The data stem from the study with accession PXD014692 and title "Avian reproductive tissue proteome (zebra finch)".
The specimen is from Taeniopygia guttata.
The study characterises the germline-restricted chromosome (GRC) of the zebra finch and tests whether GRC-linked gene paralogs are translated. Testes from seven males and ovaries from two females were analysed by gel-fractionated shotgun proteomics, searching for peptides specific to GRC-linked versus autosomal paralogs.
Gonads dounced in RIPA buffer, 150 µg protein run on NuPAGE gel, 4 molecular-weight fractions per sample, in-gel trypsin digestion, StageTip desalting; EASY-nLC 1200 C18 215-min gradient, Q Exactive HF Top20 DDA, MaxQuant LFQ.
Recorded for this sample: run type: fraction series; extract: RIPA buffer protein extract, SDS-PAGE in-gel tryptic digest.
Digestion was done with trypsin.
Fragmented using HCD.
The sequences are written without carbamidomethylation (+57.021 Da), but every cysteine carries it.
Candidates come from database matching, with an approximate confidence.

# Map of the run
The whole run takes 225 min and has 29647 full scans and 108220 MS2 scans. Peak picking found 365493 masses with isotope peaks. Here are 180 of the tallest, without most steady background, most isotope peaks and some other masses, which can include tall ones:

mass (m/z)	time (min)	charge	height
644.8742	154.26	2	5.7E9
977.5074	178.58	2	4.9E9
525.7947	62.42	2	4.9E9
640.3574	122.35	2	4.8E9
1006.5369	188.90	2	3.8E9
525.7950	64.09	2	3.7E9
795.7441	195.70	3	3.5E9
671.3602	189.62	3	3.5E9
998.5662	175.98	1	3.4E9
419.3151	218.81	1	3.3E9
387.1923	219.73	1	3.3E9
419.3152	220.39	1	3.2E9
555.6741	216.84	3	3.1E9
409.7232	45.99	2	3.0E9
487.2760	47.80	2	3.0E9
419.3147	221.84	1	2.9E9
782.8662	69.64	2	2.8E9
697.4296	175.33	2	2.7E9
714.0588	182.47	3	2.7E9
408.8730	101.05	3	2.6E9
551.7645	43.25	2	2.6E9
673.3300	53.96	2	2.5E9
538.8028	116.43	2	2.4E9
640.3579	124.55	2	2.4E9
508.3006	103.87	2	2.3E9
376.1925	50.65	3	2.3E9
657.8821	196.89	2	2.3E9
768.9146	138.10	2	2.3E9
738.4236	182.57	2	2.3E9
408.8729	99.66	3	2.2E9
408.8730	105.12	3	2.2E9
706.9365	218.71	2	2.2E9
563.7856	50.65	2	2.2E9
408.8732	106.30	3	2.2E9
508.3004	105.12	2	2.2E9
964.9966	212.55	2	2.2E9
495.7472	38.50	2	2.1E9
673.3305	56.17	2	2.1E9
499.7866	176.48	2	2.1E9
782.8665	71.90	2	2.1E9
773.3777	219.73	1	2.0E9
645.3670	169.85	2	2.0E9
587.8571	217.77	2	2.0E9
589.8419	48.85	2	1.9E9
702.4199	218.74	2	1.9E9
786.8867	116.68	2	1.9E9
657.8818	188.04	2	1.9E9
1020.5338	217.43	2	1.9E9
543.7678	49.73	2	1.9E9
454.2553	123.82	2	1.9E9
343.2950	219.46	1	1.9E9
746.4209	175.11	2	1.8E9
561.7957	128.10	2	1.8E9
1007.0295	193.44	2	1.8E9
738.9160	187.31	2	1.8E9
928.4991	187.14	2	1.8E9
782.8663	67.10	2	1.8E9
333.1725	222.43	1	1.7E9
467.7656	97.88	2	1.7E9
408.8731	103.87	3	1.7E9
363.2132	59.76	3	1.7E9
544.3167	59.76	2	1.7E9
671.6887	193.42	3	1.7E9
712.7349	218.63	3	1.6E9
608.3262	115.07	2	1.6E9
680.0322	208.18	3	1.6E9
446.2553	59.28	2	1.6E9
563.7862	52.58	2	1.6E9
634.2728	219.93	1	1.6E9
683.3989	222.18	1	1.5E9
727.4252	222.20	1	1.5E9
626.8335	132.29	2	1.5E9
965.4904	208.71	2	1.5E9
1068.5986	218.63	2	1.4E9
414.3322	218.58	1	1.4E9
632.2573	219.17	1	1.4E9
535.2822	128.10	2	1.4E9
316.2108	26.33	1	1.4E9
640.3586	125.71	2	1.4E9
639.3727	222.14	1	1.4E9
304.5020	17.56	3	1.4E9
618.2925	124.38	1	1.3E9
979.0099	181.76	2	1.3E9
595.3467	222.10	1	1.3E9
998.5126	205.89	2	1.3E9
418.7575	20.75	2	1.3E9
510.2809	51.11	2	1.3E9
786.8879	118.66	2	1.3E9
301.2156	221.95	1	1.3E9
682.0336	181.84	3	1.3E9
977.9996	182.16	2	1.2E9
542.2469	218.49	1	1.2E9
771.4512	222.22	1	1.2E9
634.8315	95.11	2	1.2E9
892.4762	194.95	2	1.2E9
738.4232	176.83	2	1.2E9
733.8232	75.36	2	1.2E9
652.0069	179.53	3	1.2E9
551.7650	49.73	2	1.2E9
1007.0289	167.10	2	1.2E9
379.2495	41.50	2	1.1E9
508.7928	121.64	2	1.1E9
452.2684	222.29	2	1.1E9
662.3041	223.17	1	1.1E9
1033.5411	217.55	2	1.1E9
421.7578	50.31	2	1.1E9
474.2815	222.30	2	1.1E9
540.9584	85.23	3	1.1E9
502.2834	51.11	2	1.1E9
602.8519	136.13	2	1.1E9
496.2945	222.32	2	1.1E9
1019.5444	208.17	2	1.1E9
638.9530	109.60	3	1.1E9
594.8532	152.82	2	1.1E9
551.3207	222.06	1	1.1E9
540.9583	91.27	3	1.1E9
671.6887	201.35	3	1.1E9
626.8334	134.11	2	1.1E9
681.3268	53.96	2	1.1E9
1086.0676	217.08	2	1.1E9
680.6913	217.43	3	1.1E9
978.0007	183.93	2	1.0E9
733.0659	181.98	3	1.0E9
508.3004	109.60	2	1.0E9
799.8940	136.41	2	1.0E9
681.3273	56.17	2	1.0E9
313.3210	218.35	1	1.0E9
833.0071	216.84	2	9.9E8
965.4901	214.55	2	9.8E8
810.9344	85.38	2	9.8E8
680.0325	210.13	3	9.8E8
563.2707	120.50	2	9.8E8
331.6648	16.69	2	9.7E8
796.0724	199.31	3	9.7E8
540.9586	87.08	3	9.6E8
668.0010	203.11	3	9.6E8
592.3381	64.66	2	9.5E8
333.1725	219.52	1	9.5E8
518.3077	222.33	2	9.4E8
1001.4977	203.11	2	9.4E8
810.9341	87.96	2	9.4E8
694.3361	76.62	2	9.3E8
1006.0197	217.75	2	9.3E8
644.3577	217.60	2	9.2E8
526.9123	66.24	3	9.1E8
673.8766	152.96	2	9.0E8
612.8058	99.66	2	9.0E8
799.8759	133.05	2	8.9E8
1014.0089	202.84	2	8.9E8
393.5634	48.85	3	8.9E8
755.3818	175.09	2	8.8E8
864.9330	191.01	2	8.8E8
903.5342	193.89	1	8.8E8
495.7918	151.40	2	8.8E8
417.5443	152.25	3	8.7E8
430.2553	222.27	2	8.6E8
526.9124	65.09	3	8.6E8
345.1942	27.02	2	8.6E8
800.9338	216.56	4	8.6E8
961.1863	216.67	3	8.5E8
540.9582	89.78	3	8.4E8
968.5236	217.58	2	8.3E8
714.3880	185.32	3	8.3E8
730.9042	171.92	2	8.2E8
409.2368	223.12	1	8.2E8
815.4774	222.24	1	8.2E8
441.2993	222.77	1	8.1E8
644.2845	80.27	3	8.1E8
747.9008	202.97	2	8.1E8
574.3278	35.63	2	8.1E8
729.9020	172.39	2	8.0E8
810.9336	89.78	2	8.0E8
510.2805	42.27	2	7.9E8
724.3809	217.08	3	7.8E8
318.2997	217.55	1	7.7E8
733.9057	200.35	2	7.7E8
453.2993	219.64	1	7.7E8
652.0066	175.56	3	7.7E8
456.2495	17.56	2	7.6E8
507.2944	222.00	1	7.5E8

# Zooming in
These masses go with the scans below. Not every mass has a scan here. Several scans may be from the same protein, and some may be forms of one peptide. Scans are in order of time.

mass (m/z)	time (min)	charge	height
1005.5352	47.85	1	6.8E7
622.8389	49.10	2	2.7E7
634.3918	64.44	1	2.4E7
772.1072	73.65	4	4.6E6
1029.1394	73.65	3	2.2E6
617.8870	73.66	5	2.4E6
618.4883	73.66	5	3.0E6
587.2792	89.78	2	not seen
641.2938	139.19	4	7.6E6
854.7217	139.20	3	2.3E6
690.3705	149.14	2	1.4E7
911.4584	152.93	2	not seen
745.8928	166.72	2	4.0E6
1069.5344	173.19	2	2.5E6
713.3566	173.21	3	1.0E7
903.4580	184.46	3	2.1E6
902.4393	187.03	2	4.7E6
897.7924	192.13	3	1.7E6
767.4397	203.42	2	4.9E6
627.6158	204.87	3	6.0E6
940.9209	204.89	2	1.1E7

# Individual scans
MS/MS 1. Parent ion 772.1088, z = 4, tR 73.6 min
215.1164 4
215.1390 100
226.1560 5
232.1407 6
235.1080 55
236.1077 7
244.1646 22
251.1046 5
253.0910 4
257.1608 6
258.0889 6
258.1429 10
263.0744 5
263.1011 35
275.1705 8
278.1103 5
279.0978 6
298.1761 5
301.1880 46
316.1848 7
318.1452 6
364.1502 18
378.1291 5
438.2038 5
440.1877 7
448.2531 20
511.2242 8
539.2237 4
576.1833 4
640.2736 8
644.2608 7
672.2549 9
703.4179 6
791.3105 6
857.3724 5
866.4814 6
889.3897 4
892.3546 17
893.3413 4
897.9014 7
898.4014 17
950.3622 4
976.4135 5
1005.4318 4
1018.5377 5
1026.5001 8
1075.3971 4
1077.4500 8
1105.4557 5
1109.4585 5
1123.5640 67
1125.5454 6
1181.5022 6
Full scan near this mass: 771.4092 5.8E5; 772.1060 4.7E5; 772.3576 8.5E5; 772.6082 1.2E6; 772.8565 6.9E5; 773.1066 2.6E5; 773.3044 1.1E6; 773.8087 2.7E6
Best match: TLTSGGHAEHDGKPYCNHPCYAALFGPK
Confidence: 0.90
Runners-up: -
Fragment annotation: 215.1390 -> b2, 1123.5640 -> y10, 235.1080 -> internal-YA, 301.1880 -> y3, 244.1646 -> y2, 448.2531 -> y4, 672.2549 -> internal-PYCNH, 1026.5001 -> y9, 316.1848 -> b3, 897.9014 -> y15^2+, 258.0889 -> internal-PC, 866.4814 -> y8, 703.4179 -> y7, 298.1761 -> b3-H2O, 226.1560 -> y2-H2O, 889.3897 -> y15-NH3^2+, 253.0910 -> internal-HD

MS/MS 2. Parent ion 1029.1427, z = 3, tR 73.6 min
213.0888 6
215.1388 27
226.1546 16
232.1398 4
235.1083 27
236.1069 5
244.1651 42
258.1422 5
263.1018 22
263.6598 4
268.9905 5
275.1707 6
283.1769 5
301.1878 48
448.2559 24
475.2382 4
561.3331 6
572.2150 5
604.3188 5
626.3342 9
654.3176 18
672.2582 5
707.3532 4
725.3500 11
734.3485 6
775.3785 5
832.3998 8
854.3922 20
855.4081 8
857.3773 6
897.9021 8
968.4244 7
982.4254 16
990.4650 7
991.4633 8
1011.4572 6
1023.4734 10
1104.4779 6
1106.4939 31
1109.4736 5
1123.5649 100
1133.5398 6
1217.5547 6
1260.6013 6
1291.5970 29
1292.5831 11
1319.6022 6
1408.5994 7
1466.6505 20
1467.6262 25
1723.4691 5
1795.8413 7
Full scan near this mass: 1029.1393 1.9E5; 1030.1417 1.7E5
The same neutral mass as scan 1, in a different charge state and at about the same time. The peaks in common include that scan's b2, y2, y3, y4, y10 and y15^2+.
Best match: TLTSGGHAEHDGKPYCNHPCYAALFGPK
Confidence: 0.90
Runners-up: -
Fragment annotation: 1123.5649 -> y10, 301.1878 -> y3, 244.1651 -> y2, 1106.4939 -> b11, 1291.5970 -> b13, 235.1083 -> internal-YA, 215.1388 -> b2, 448.2559 -> y4, 854.3922 -> b9, 654.3176 -> b7, 226.1546 -> y2-H2O, 725.3500 -> b8, 1023.4734 -> precursor-NH3^3+, 897.9021 -> y15^2+, 991.4633 -> b10, 990.4650 -> y17^2+, 1260.6013 -> y11, 561.3331 -> y5, 1319.6022 -> b24^2+, 672.2582 -> internal-PYCNH, 283.1769 -> y3-H2O, 707.3532 -> b8-H2O

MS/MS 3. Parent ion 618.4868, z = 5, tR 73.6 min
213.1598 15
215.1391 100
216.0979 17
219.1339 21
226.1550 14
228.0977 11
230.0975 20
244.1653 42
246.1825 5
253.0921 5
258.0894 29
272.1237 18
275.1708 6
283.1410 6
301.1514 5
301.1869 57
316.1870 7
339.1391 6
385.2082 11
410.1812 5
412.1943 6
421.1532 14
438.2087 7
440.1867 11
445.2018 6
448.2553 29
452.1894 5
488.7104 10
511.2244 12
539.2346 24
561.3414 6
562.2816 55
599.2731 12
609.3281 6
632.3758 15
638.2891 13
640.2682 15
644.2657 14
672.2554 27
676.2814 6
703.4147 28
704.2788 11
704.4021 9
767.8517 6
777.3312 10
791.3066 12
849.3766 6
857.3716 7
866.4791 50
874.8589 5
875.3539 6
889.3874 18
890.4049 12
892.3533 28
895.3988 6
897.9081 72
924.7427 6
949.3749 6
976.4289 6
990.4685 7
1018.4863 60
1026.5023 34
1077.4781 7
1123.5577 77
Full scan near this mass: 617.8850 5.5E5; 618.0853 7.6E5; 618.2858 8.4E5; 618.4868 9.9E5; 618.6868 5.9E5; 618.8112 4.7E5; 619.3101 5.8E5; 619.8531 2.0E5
Best match: TLTSGGHAEHDGKPYCNHPCYAALFGPK via the M+3 peak
Confidence: 0.99
Runners-up: -
Fragment annotation: 215.1391 -> b2, 1123.5577 -> y10, 897.9081 -> y15^2+, 301.1869 -> y3, 562.2816 -> y10^2+, 866.4791 -> y8, 244.1653 -> y2, 1026.5023 -> y9, 448.2553 -> y4, 258.0894 -> internal-PC, 703.4147 -> y7, 672.2554 -> internal-PYCNH, 230.0975 -> internal-PC-CO, 889.3874 -> y15-NH3^2+, 632.3758 -> y6, 421.1532 -> internal-PYC, 226.1550 -> y2-H2O, 385.2082 -> b4-H2O, 990.4685 -> y17^2+, 438.2087 -> internal-HDGK, 316.1870 -> b3, 339.1391 -> internal-SGGH, 849.3766 -> y14^2+, 561.3414 -> y5, 767.8517 -> y13^2+, 253.0921 -> internal-HD, 301.1514 -> internal-DGK

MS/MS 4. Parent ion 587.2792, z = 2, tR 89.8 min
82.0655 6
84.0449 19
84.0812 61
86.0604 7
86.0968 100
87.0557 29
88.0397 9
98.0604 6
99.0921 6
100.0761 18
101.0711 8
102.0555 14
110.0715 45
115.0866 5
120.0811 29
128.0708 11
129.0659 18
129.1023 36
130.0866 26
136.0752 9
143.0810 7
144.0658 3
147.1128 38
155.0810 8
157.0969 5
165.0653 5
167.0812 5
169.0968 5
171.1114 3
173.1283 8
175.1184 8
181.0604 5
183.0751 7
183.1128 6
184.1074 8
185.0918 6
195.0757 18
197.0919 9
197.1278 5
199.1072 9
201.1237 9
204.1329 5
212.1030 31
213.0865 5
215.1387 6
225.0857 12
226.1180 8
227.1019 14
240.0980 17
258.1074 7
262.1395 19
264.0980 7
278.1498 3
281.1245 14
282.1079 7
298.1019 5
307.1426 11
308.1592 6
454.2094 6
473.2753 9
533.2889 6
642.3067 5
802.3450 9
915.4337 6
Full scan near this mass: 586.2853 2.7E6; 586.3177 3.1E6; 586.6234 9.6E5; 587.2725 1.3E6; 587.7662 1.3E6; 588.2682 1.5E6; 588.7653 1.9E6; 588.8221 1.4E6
Best match: EQISNFFCK via the M+1 peak
Confidence: 0.98
Runners-up: -
Fragment annotation: 86.0968 -> Imm-L/I, 84.0812 -> Imm-K-NH3, 147.1128 -> y1, 129.1023 -> y1-H2O, 120.0811 -> Imm-F, 87.0557 -> Imm-N, 130.0866 -> y1-NH3, 84.0449 -> Imm-E-H2O, 240.0980 -> b2-H2O, 102.0555 -> a1, 307.1426 -> y2, 802.3450 -> y6, 101.0711 -> Imm-Q, 258.1074 -> b2, 454.2094 -> y3, 915.4337 -> y7

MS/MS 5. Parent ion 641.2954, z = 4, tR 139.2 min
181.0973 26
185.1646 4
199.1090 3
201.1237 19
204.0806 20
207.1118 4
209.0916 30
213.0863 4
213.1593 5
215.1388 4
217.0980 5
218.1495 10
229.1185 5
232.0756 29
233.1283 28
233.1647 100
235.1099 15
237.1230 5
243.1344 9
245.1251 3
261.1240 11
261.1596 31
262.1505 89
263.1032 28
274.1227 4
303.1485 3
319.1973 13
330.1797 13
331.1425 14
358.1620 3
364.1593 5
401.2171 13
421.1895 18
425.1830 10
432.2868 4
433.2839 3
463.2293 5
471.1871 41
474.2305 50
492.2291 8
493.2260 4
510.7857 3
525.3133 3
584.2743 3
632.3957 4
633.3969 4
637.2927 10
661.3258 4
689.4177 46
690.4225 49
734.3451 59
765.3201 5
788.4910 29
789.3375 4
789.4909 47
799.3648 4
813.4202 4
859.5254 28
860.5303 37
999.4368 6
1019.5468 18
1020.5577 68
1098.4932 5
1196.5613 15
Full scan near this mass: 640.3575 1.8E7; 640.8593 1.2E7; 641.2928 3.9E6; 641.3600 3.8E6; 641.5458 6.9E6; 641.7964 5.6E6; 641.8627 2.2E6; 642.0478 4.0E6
Best match: EPFDLEAYYTHPHEVPYPDSR
Confidence: 0.90
Runners-up: -
Fragment annotation: 262.1505 -> y2, 734.3451 -> y6, 474.2305 -> y4, 471.1871 -> b4-H2O, 209.0916 -> b2-H2O, 1196.5613 -> y10, 637.2927 -> y5, 463.2293 -> internal-PHEV, 364.1593 -> internal-PHE, 799.3648 -> y13^2+, 584.2743 -> b5-H2O, 245.1251 -> y2-NH3, 358.1620 -> internal-DLE, 199.1090 -> a2
Looks chimeric with: FLCAVGTVLTAK, charge 2, m/z 640.36; its peaks: 218.1495 -> y2, 261.1596 -> b2, 319.1973 -> y3, 421.1895 -> b3, 492.2291 -> b4, 632.3957 -> y6, 689.4177 -> y7, 788.4910 -> y8, 859.5254 -> y9, 1019.5468 -> y10

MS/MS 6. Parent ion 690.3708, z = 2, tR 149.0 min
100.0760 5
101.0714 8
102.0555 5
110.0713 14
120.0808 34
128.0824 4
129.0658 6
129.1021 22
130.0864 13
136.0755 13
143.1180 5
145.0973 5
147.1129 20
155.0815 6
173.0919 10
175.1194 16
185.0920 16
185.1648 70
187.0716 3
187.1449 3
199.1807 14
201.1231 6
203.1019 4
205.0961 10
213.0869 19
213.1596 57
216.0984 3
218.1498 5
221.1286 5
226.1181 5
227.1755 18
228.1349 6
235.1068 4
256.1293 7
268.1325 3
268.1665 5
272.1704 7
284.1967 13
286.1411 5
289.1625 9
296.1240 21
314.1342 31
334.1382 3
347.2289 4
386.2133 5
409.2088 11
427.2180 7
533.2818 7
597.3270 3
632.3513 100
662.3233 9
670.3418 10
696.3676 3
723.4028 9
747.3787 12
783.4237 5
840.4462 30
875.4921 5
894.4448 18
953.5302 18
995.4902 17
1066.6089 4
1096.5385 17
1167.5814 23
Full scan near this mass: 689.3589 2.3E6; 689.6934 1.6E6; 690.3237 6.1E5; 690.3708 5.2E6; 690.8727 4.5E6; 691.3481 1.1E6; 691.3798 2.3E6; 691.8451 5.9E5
Best match: VLATTFDPFVGGR
Confidence: 0.99
Runners-up: -
Fragment annotation: 632.3513 -> y6, 185.1648 -> a2, 213.1596 -> b2, 120.0808 -> Imm-F, 1167.5814 -> y11, 213.0869 -> internal-DP, 894.4448 -> y8, 1096.5385 -> y10, 995.4902 -> y9, 175.1194 -> y1, 185.0920 -> internal-DP-CO, 284.1967 -> b3, 747.3787 -> y7, 173.0919 -> internal-AT, 289.1625 -> y3, 155.0815 -> internal-AT-H2O, 145.0973 -> internal-AT-CO, 203.1019 -> internal-TT

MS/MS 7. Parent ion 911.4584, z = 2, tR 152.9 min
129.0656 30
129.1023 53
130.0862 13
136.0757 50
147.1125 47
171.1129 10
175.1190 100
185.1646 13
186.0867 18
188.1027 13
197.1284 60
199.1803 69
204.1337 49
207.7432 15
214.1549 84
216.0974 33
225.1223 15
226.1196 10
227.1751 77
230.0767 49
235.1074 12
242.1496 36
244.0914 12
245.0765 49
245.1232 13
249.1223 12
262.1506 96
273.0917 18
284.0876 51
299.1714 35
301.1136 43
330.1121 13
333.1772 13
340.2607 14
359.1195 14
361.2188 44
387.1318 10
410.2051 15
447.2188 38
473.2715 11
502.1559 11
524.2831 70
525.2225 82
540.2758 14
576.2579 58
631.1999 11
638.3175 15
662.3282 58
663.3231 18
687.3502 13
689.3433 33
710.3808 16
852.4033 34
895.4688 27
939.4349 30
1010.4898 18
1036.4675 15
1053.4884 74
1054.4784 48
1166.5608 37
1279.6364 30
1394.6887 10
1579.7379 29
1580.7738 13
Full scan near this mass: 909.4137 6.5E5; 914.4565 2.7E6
Best match: QLGQDLINSYIENEGK via the M+1 peak
Confidence: 0.99
Runners-up: -
Fragment annotation: 214.1549 -> a2, 525.2225 -> b5-NH3, 1053.4884 -> y9, 576.2579 -> y5, 129.1023 -> y1-H2O, 136.0757 -> Imm-Y, 204.1337 -> y2, 147.1125 -> y1, 301.1136 -> internal-GQD, 447.2188 -> y4, 1166.5608 -> y10, 242.1496 -> b2, 299.1714 -> b3, 852.4033 -> y7, 689.3433 -> y6, 939.4349 -> y8, 1279.6364 -> y11, 1579.7379 -> y14, 410.2051 -> b4-NH3, 638.3175 -> b6-NH3, 225.1223 -> b2-NH3, 1036.4675 -> y9-NH3, 130.0862 -> y1-NH3, 333.1772 -> y3, 1394.6887 -> y12

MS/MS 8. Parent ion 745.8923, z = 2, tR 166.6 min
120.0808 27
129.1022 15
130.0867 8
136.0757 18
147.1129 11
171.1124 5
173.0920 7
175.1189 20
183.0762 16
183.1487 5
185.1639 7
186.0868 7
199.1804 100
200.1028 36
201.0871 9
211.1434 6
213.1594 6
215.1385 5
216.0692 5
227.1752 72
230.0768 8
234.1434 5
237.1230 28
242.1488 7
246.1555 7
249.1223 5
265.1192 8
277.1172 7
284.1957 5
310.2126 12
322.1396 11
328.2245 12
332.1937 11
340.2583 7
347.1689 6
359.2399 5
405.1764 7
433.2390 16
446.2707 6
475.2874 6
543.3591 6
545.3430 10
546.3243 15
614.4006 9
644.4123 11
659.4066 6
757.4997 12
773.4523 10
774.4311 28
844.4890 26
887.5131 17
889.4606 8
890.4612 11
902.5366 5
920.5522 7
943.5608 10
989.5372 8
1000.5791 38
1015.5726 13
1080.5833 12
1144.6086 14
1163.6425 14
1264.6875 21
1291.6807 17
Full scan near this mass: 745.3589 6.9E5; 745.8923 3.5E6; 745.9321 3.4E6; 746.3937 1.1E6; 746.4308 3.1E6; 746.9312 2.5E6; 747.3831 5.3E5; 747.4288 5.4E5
Best match: AQFEQLCAALLAR
Confidence: 0.99
Runners-up: -
Fragment annotation: 200.1028 -> b2, 774.4311 -> y7, 120.0808 -> Imm-F, 175.1189 -> y1, 887.5131 -> y8, 1291.6807 -> y11, 183.0762 -> b2-NH3, 1144.6086 -> y10, 1015.5726 -> y9, 614.4006 -> y6, 405.1764 -> internal-QFE, 246.1555 -> y2, 347.1689 -> b3, 543.3591 -> y5, 359.2399 -> y3
Looks chimeric with: LITYGVANLLTGQK, charge 2, m/z 745.93; its peaks: 147.1129 -> y1, 227.1752 -> b2, 328.2245 -> b3, 332.1937 -> y3, 433.2390 -> y4, 546.3243 -> y5, 659.4066 -> y6, 773.4523 -> y7, 844.4890 -> y8, 943.5608 -> y9, 1000.5791 -> y10, 1163.6425 -> y11, 1264.6875 -> y12

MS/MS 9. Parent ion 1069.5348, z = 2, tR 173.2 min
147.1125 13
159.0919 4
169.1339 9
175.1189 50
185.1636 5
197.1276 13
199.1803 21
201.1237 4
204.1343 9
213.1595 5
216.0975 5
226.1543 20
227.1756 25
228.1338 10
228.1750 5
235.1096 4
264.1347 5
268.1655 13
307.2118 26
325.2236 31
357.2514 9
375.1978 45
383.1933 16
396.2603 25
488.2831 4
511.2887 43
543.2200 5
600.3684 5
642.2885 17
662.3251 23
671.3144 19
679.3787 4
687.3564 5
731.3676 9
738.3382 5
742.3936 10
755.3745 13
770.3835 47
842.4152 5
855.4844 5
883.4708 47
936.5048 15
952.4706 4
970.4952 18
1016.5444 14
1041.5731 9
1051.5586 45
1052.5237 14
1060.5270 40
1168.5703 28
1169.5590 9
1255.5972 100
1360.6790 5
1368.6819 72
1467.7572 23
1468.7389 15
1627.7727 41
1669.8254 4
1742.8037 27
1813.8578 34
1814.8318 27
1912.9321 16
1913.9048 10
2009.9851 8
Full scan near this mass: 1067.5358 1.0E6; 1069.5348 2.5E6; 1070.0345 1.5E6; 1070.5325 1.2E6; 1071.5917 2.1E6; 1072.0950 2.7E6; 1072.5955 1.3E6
Best match: KPVADCVISVPSFFTDAER
Confidence: 0.99
Runners-up: -
Fragment annotation: 1255.5972 -> y11, 1368.6819 -> y12, 175.1189 -> y1, 770.3835 -> b7, 883.4708 -> b8, 1051.5586 -> b10-H2O, 375.1978 -> y3, 511.2887 -> b5, 1627.7727 -> y14, 1060.5270 -> precursor-H2O^2+, 1813.8578 -> y16, 325.2236 -> b3, 1168.5703 -> y10, 1742.8037 -> y15, 307.2118 -> b3-H2O, 396.2603 -> b4, 1467.7572 -> y13, 226.1543 -> b2, 671.3144 -> b6, 970.4952 -> b9, 642.2885 -> internal-PVADCV, 383.1933 -> internal-PVAD, 1912.9321 -> y17, 1052.5237 -> b10-NH3, 268.1655 -> internal-PVA, 197.1276 -> internal-PV, 742.3936 -> a7, 169.1339 -> internal-PV-CO, 2009.9851 -> y18, 213.1595 -> internal-VI, 738.3382 -> y6, 543.2200 -> internal-PVADC, 185.1636 -> internal-VI-CO, 235.1096 -> internal-SF, 201.1237 -> internal-IS

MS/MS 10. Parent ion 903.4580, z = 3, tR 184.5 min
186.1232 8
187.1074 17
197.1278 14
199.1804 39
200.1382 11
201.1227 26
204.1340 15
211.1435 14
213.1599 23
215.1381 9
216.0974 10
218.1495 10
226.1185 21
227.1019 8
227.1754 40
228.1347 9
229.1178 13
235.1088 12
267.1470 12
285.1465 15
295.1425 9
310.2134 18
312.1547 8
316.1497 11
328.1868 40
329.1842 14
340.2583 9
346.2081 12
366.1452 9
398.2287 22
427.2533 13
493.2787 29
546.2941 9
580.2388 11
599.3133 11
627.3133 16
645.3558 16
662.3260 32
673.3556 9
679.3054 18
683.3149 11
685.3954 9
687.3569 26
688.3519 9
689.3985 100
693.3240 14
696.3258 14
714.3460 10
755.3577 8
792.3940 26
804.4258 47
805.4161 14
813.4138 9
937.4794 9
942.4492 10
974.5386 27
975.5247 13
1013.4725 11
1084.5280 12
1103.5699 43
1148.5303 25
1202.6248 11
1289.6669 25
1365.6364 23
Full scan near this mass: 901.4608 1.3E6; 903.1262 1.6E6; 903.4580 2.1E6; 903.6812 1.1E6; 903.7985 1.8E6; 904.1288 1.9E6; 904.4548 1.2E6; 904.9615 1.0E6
Best match: VIDVFAM[+15.9949]PQSGTGVSVEAVDPVFQAK via the M+1 peak
Confidence: 0.85
Runners-up: VIDVFAM[+15.9949]PQ[+0.9840]SGTGVSVEAVDPVFQAK (0.05)
Either deamidation, or the instrument picked a heavier isotope.
Fragment annotation, taking the likeliest candidate: 689.3985 -> y6, 804.4258 -> y7, 1103.5699 -> y10, 328.1868 -> b3, 493.2787 -> y4, 974.5386 -> y9, 201.1227 -> y2-NH3, 792.3940 -> b7, 1289.6669 -> y12, 213.1599 -> b2, 226.1185 -> internal-PQ, 187.1074 -> internal-VS, 645.3558 -> b6, 329.1842 -> y3-NH3, 197.1278 -> internal-PV, 229.1178 -> internal-ID, 427.2533 -> b4, 346.2081 -> y3, 200.1382 -> y2-H2O, 1202.6248 -> y11, 316.1497 -> internal-SVE, 218.1495 -> y2, 216.0974 -> internal-QS, 366.1452 -> internal-FAM[+15.9949], 312.1547 -> internal-VDP

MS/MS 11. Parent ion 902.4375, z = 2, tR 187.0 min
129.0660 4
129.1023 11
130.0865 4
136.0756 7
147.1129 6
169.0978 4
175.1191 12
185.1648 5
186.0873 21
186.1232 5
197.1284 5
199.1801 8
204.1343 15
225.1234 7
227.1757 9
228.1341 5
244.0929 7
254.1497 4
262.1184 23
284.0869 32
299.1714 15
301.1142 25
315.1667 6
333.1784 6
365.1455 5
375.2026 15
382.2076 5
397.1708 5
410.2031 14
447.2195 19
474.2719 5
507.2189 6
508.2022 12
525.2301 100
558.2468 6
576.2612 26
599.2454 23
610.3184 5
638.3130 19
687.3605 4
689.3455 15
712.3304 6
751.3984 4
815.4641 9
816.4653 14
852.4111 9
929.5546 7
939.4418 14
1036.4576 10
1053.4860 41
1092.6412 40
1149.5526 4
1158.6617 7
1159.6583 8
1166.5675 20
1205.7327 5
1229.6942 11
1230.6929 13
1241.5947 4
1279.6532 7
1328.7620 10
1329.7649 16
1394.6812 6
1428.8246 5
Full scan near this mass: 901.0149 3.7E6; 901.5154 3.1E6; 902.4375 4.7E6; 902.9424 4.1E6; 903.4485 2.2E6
Best match: [-17.0265]-QLGQDLINSYIENEGK
Confidence: 0.99
Runners-up: -
Fragment annotation: 525.2301 -> b5, 1053.4860 -> y9, 576.2612 -> y5, 301.1142 -> internal-GQD, 186.0873 -> internal-GQ, 1166.5675 -> y10, 447.2195 -> y4, 638.3130 -> b6, 689.3455 -> y6, 299.1714 -> internal-LGQ, 204.1343 -> y2, 410.2031 -> b4, 939.4418 -> y8, 508.2022 -> b5-NH3, 129.1023 -> y1-H2O, 1036.4576 -> y9-NH3, 227.1757 -> internal-LI, 852.4111 -> y7, 199.1801 -> internal-LI-CO, 136.0756 -> Imm-Y, 225.1234 -> b2, 244.0929 -> internal-QD, 1279.6532 -> y11, 147.1129 -> y1, 507.2189 -> b5-H2O, 558.2468 -> y5-H2O, 315.1667 -> y3-H2O, 333.1784 -> y3, 1394.6812 -> y12, 610.3184 -> a6, 197.1284 -> a2, 365.1455 -> internal-NSY, 228.1341 -> internal-IN, 186.1232 -> y2-H2O, 382.2076 -> a4, 130.0865 -> y1-NH3, 254.1497 -> a3, 751.3984 -> b7, 1149.5526 -> y10-NH3

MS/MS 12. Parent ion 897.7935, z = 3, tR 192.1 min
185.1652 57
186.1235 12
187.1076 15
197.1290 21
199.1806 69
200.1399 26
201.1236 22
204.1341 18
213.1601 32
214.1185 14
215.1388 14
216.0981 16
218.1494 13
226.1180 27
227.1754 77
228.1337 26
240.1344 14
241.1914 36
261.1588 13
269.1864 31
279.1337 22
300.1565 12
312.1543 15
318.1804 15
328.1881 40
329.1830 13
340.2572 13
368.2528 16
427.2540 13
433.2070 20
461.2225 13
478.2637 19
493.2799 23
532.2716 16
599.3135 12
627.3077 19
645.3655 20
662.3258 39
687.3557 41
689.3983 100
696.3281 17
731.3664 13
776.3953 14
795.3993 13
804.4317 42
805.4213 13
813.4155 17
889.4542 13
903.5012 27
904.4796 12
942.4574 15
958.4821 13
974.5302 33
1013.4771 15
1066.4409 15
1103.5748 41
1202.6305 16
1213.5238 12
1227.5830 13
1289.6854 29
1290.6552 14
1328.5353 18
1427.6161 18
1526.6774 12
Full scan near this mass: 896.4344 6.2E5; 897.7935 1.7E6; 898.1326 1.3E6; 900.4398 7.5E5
Best match: VIDVFAMPQSGTGVSVEAVDPVFQAK
Confidence: 0.99
Runners-up: -
Fragment annotation: 689.3983 -> y6, 185.1652 -> a2, 804.4317 -> y7, 1103.5748 -> y10, 328.1881 -> b3, 974.5302 -> y9, 213.1601 -> b2, 1289.6854 -> y12, 903.5012 -> y8, 200.1399 -> y2-H2O, 493.2799 -> y4, 201.1236 -> y2-NH3, 645.3655 -> b6, 433.2070 -> internal-DVFA, 216.0981 -> internal-GTG, 1202.6305 -> y11, 312.1543 -> internal-VDP, 318.1804 -> internal-VFA, 776.3953 -> b7, 329.1830 -> y3-NH3, 427.2540 -> b4, 958.4821 -> y19^2+, 218.1494 -> y2, 300.1565 -> internal-VEA

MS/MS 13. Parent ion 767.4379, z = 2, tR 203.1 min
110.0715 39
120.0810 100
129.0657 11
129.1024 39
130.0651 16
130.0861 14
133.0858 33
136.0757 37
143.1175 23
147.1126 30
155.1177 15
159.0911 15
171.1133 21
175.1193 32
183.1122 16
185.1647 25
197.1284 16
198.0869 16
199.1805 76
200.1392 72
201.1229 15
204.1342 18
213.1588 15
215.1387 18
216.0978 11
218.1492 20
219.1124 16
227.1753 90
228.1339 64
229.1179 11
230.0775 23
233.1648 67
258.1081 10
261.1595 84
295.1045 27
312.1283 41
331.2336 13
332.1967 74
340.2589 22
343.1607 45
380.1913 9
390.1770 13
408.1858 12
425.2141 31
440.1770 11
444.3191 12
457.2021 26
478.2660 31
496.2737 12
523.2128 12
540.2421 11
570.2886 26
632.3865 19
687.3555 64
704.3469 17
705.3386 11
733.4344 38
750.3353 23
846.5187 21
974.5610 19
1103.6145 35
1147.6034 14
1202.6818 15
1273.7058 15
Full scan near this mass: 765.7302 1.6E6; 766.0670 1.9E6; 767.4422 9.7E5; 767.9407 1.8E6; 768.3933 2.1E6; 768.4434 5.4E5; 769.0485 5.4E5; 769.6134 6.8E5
Best match: LFAVEQITGMLLAK
Confidence: 0.99
Runners-up: -
Fragment annotation: 120.0810 -> Imm-F, 261.1595 -> b2, 332.1967 -> b3, 200.1392 -> y2-H2O, 233.1648 -> a2, 129.1024 -> y1-H2O, 733.4344 -> y7, 1103.6145 -> y10, 147.1126 -> y1, 846.5187 -> y8, 218.1492 -> y2, 974.5610 -> y9, 632.3865 -> y6, 201.1229 -> y2-NH3, 1273.7058 -> y12, 1202.6818 -> y11, 130.0861 -> y1-NH3, 331.2336 -> y3, 444.3191 -> y4

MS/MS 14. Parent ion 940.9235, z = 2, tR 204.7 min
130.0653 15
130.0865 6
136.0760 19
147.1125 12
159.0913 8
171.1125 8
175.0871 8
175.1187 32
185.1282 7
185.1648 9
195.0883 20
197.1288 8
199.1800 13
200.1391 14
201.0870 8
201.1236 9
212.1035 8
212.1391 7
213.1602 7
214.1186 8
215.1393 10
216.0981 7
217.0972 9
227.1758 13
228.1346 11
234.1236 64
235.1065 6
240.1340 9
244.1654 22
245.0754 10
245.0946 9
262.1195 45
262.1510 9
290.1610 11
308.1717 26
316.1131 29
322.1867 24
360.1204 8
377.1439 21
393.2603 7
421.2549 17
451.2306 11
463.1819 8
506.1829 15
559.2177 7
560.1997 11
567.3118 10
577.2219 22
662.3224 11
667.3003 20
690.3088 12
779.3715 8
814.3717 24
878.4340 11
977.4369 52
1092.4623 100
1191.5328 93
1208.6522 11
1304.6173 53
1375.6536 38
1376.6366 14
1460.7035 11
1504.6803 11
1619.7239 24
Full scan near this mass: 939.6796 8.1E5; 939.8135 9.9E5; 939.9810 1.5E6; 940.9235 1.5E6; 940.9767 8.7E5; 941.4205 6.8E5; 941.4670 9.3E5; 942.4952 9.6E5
Best match: NFDEALVDYFSEEFR
Confidence: 0.99
Runners-up: -
Fragment annotation: 1092.4623 -> y8, 1191.5328 -> y9, 234.1236 -> a2, 1304.6173 -> y10, 977.4369 -> y7, 262.1195 -> b2, 1375.6536 -> y11, 175.1187 -> y1, 316.1131 -> internal-DEA, 1619.7239 -> y13, 814.3717 -> y6, 322.1867 -> y2, 577.2219 -> b5, 377.1439 -> b3, 667.3003 -> y5, 136.0760 -> Imm-Y, 506.1829 -> b4, 690.3088 -> b6, 560.1997 -> b5-NH3, 1504.6803 -> y12, 451.2306 -> y3, 245.0754 -> internal-DE, 217.0972 -> internal-FS-H2O, 245.0946 -> b2-NH3, 185.1648 -> internal-LV-CO, 463.1819 -> internal-FDEA, 360.1204 -> b3-NH3, 201.0870 -> internal-EA, 185.1282 -> internal-AL, 559.2177 -> b5-H2O, 213.1602 -> internal-LV, 235.1065 -> internal-FS

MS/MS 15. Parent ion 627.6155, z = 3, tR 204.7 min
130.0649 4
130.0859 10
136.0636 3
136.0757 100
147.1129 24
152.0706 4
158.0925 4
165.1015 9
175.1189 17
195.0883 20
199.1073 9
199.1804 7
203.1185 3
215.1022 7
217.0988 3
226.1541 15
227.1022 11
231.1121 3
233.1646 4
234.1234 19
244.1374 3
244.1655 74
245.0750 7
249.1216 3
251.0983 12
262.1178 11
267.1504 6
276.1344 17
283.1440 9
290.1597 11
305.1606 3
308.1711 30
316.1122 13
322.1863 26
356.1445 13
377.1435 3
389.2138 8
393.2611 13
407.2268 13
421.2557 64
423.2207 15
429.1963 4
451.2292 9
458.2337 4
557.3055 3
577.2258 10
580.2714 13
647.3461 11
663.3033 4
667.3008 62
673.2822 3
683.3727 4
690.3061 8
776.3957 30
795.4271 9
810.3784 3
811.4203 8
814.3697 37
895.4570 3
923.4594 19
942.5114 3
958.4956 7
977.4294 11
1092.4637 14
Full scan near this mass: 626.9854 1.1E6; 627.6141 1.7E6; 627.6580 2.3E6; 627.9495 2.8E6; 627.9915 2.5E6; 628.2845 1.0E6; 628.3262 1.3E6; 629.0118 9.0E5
Same neutral mass as scan 14, in a different charge state and at about the same time. The peaks in common include that scan's b6, y1, y2, y3, y5, y6, y7 and y8.
Best match: NFDEALVDYFSEEFR
Confidence: 0.99
Runners-up: -
Fragment annotation: 136.0757 -> Imm-Y, 667.3008 -> y5, 814.3697 -> y6, 322.1863 -> y2, 234.1234 -> a2, 175.1189 -> y1, 1092.4637 -> y8, 580.2714 -> y4, 316.1122 -> internal-DEA, 977.4294 -> y7, 262.1178 -> b2, 577.2258 -> b5, 451.2292 -> y3, 690.3061 -> b6, 158.0925 -> y1-NH3, 429.1963 -> internal-DEAL, 377.1435 -> b3, 305.1606 -> y2-NH3, 673.2822 -> b6-NH3

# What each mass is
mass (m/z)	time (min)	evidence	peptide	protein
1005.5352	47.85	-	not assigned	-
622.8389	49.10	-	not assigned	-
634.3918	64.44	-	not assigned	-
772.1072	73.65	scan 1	TLTSGGHAEHDGKPYCNHPCYAALFGPK	CRIP1
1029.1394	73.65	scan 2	TLTSGGHAEHDGKPYCNHPCYAALFGPK	CRIP1
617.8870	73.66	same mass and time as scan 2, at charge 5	TLTSGGHAEHDGKPYCNHPCYAALFGPK	CRIP1
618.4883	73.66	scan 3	TLTSGGHAEHDGKPYCNHPCYAALFGPK via the M+3 peak	CRIP1
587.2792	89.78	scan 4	EQISNFFCK via the M+1 peak	Heat shock 70 kDa protein 4L (H0YV26)
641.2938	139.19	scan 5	EPFDLEAYYTHPHEVPYPDSR	Heat shock 70 kDa protein 4L (H0YV26)
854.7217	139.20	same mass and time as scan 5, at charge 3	EPFDLEAYYTHPHEVPYPDSR	Heat shock 70 kDa protein 4L (H0YV26)
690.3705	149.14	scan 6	VLATTFDPFVGGR	Heat shock 70 kDa protein 4L (H0YV26)
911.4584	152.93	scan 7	QLGQDLINSYIENEGK via the M+1 peak	Heat shock 70 kDa protein 4L (H0YV26)
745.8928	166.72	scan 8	AQFEQLCAALLAR	Heat shock 70 kDa protein 4L (H0YV26)
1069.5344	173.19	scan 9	KPVADCVISVPSFFTDAER	Heat shock 70 kDa protein 4L (H0YV26)
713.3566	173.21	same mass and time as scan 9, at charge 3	KPVADCVISVPSFFTDAER	Heat shock 70 kDa protein 4L (H0YV26)
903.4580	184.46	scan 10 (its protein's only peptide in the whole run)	VIDVFAM[+15.9949]PQSGTGVSVEAVDPVFQAK via the M+1 peak	PSMD14 (rests on one peptide)
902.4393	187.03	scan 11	[-17.0265]-QLGQDLINSYIENEGK	Heat shock 70 kDa protein 4L (H0YV26)
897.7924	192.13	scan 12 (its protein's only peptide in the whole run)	VIDVFAMPQSGTGVSVEAVDPVFQAK	PSMD14 (rests on one peptide)
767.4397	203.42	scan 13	LFAVEQITGMLLAK	Heat shock 70 kDa protein 4L (H0YV26)
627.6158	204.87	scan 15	NFDEALVDYFSEEFR	Heat shock 70 kDa protein 4L (H0YV26)
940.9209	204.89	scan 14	NFDEALVDYFSEEFR	Heat shock 70 kDa protein 4L (H0YV26)

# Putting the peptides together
- Scans 4, 5, 6, 7, 8, 9, 11, 13, 14 and 15: 8 peptides of Heat shock 70 kDa protein 4L (H0YV26). These scans cover residues 111-124, 135-153, 222-249, 304-316, 352-360, 438-458 and 610-625 of its 859 residues.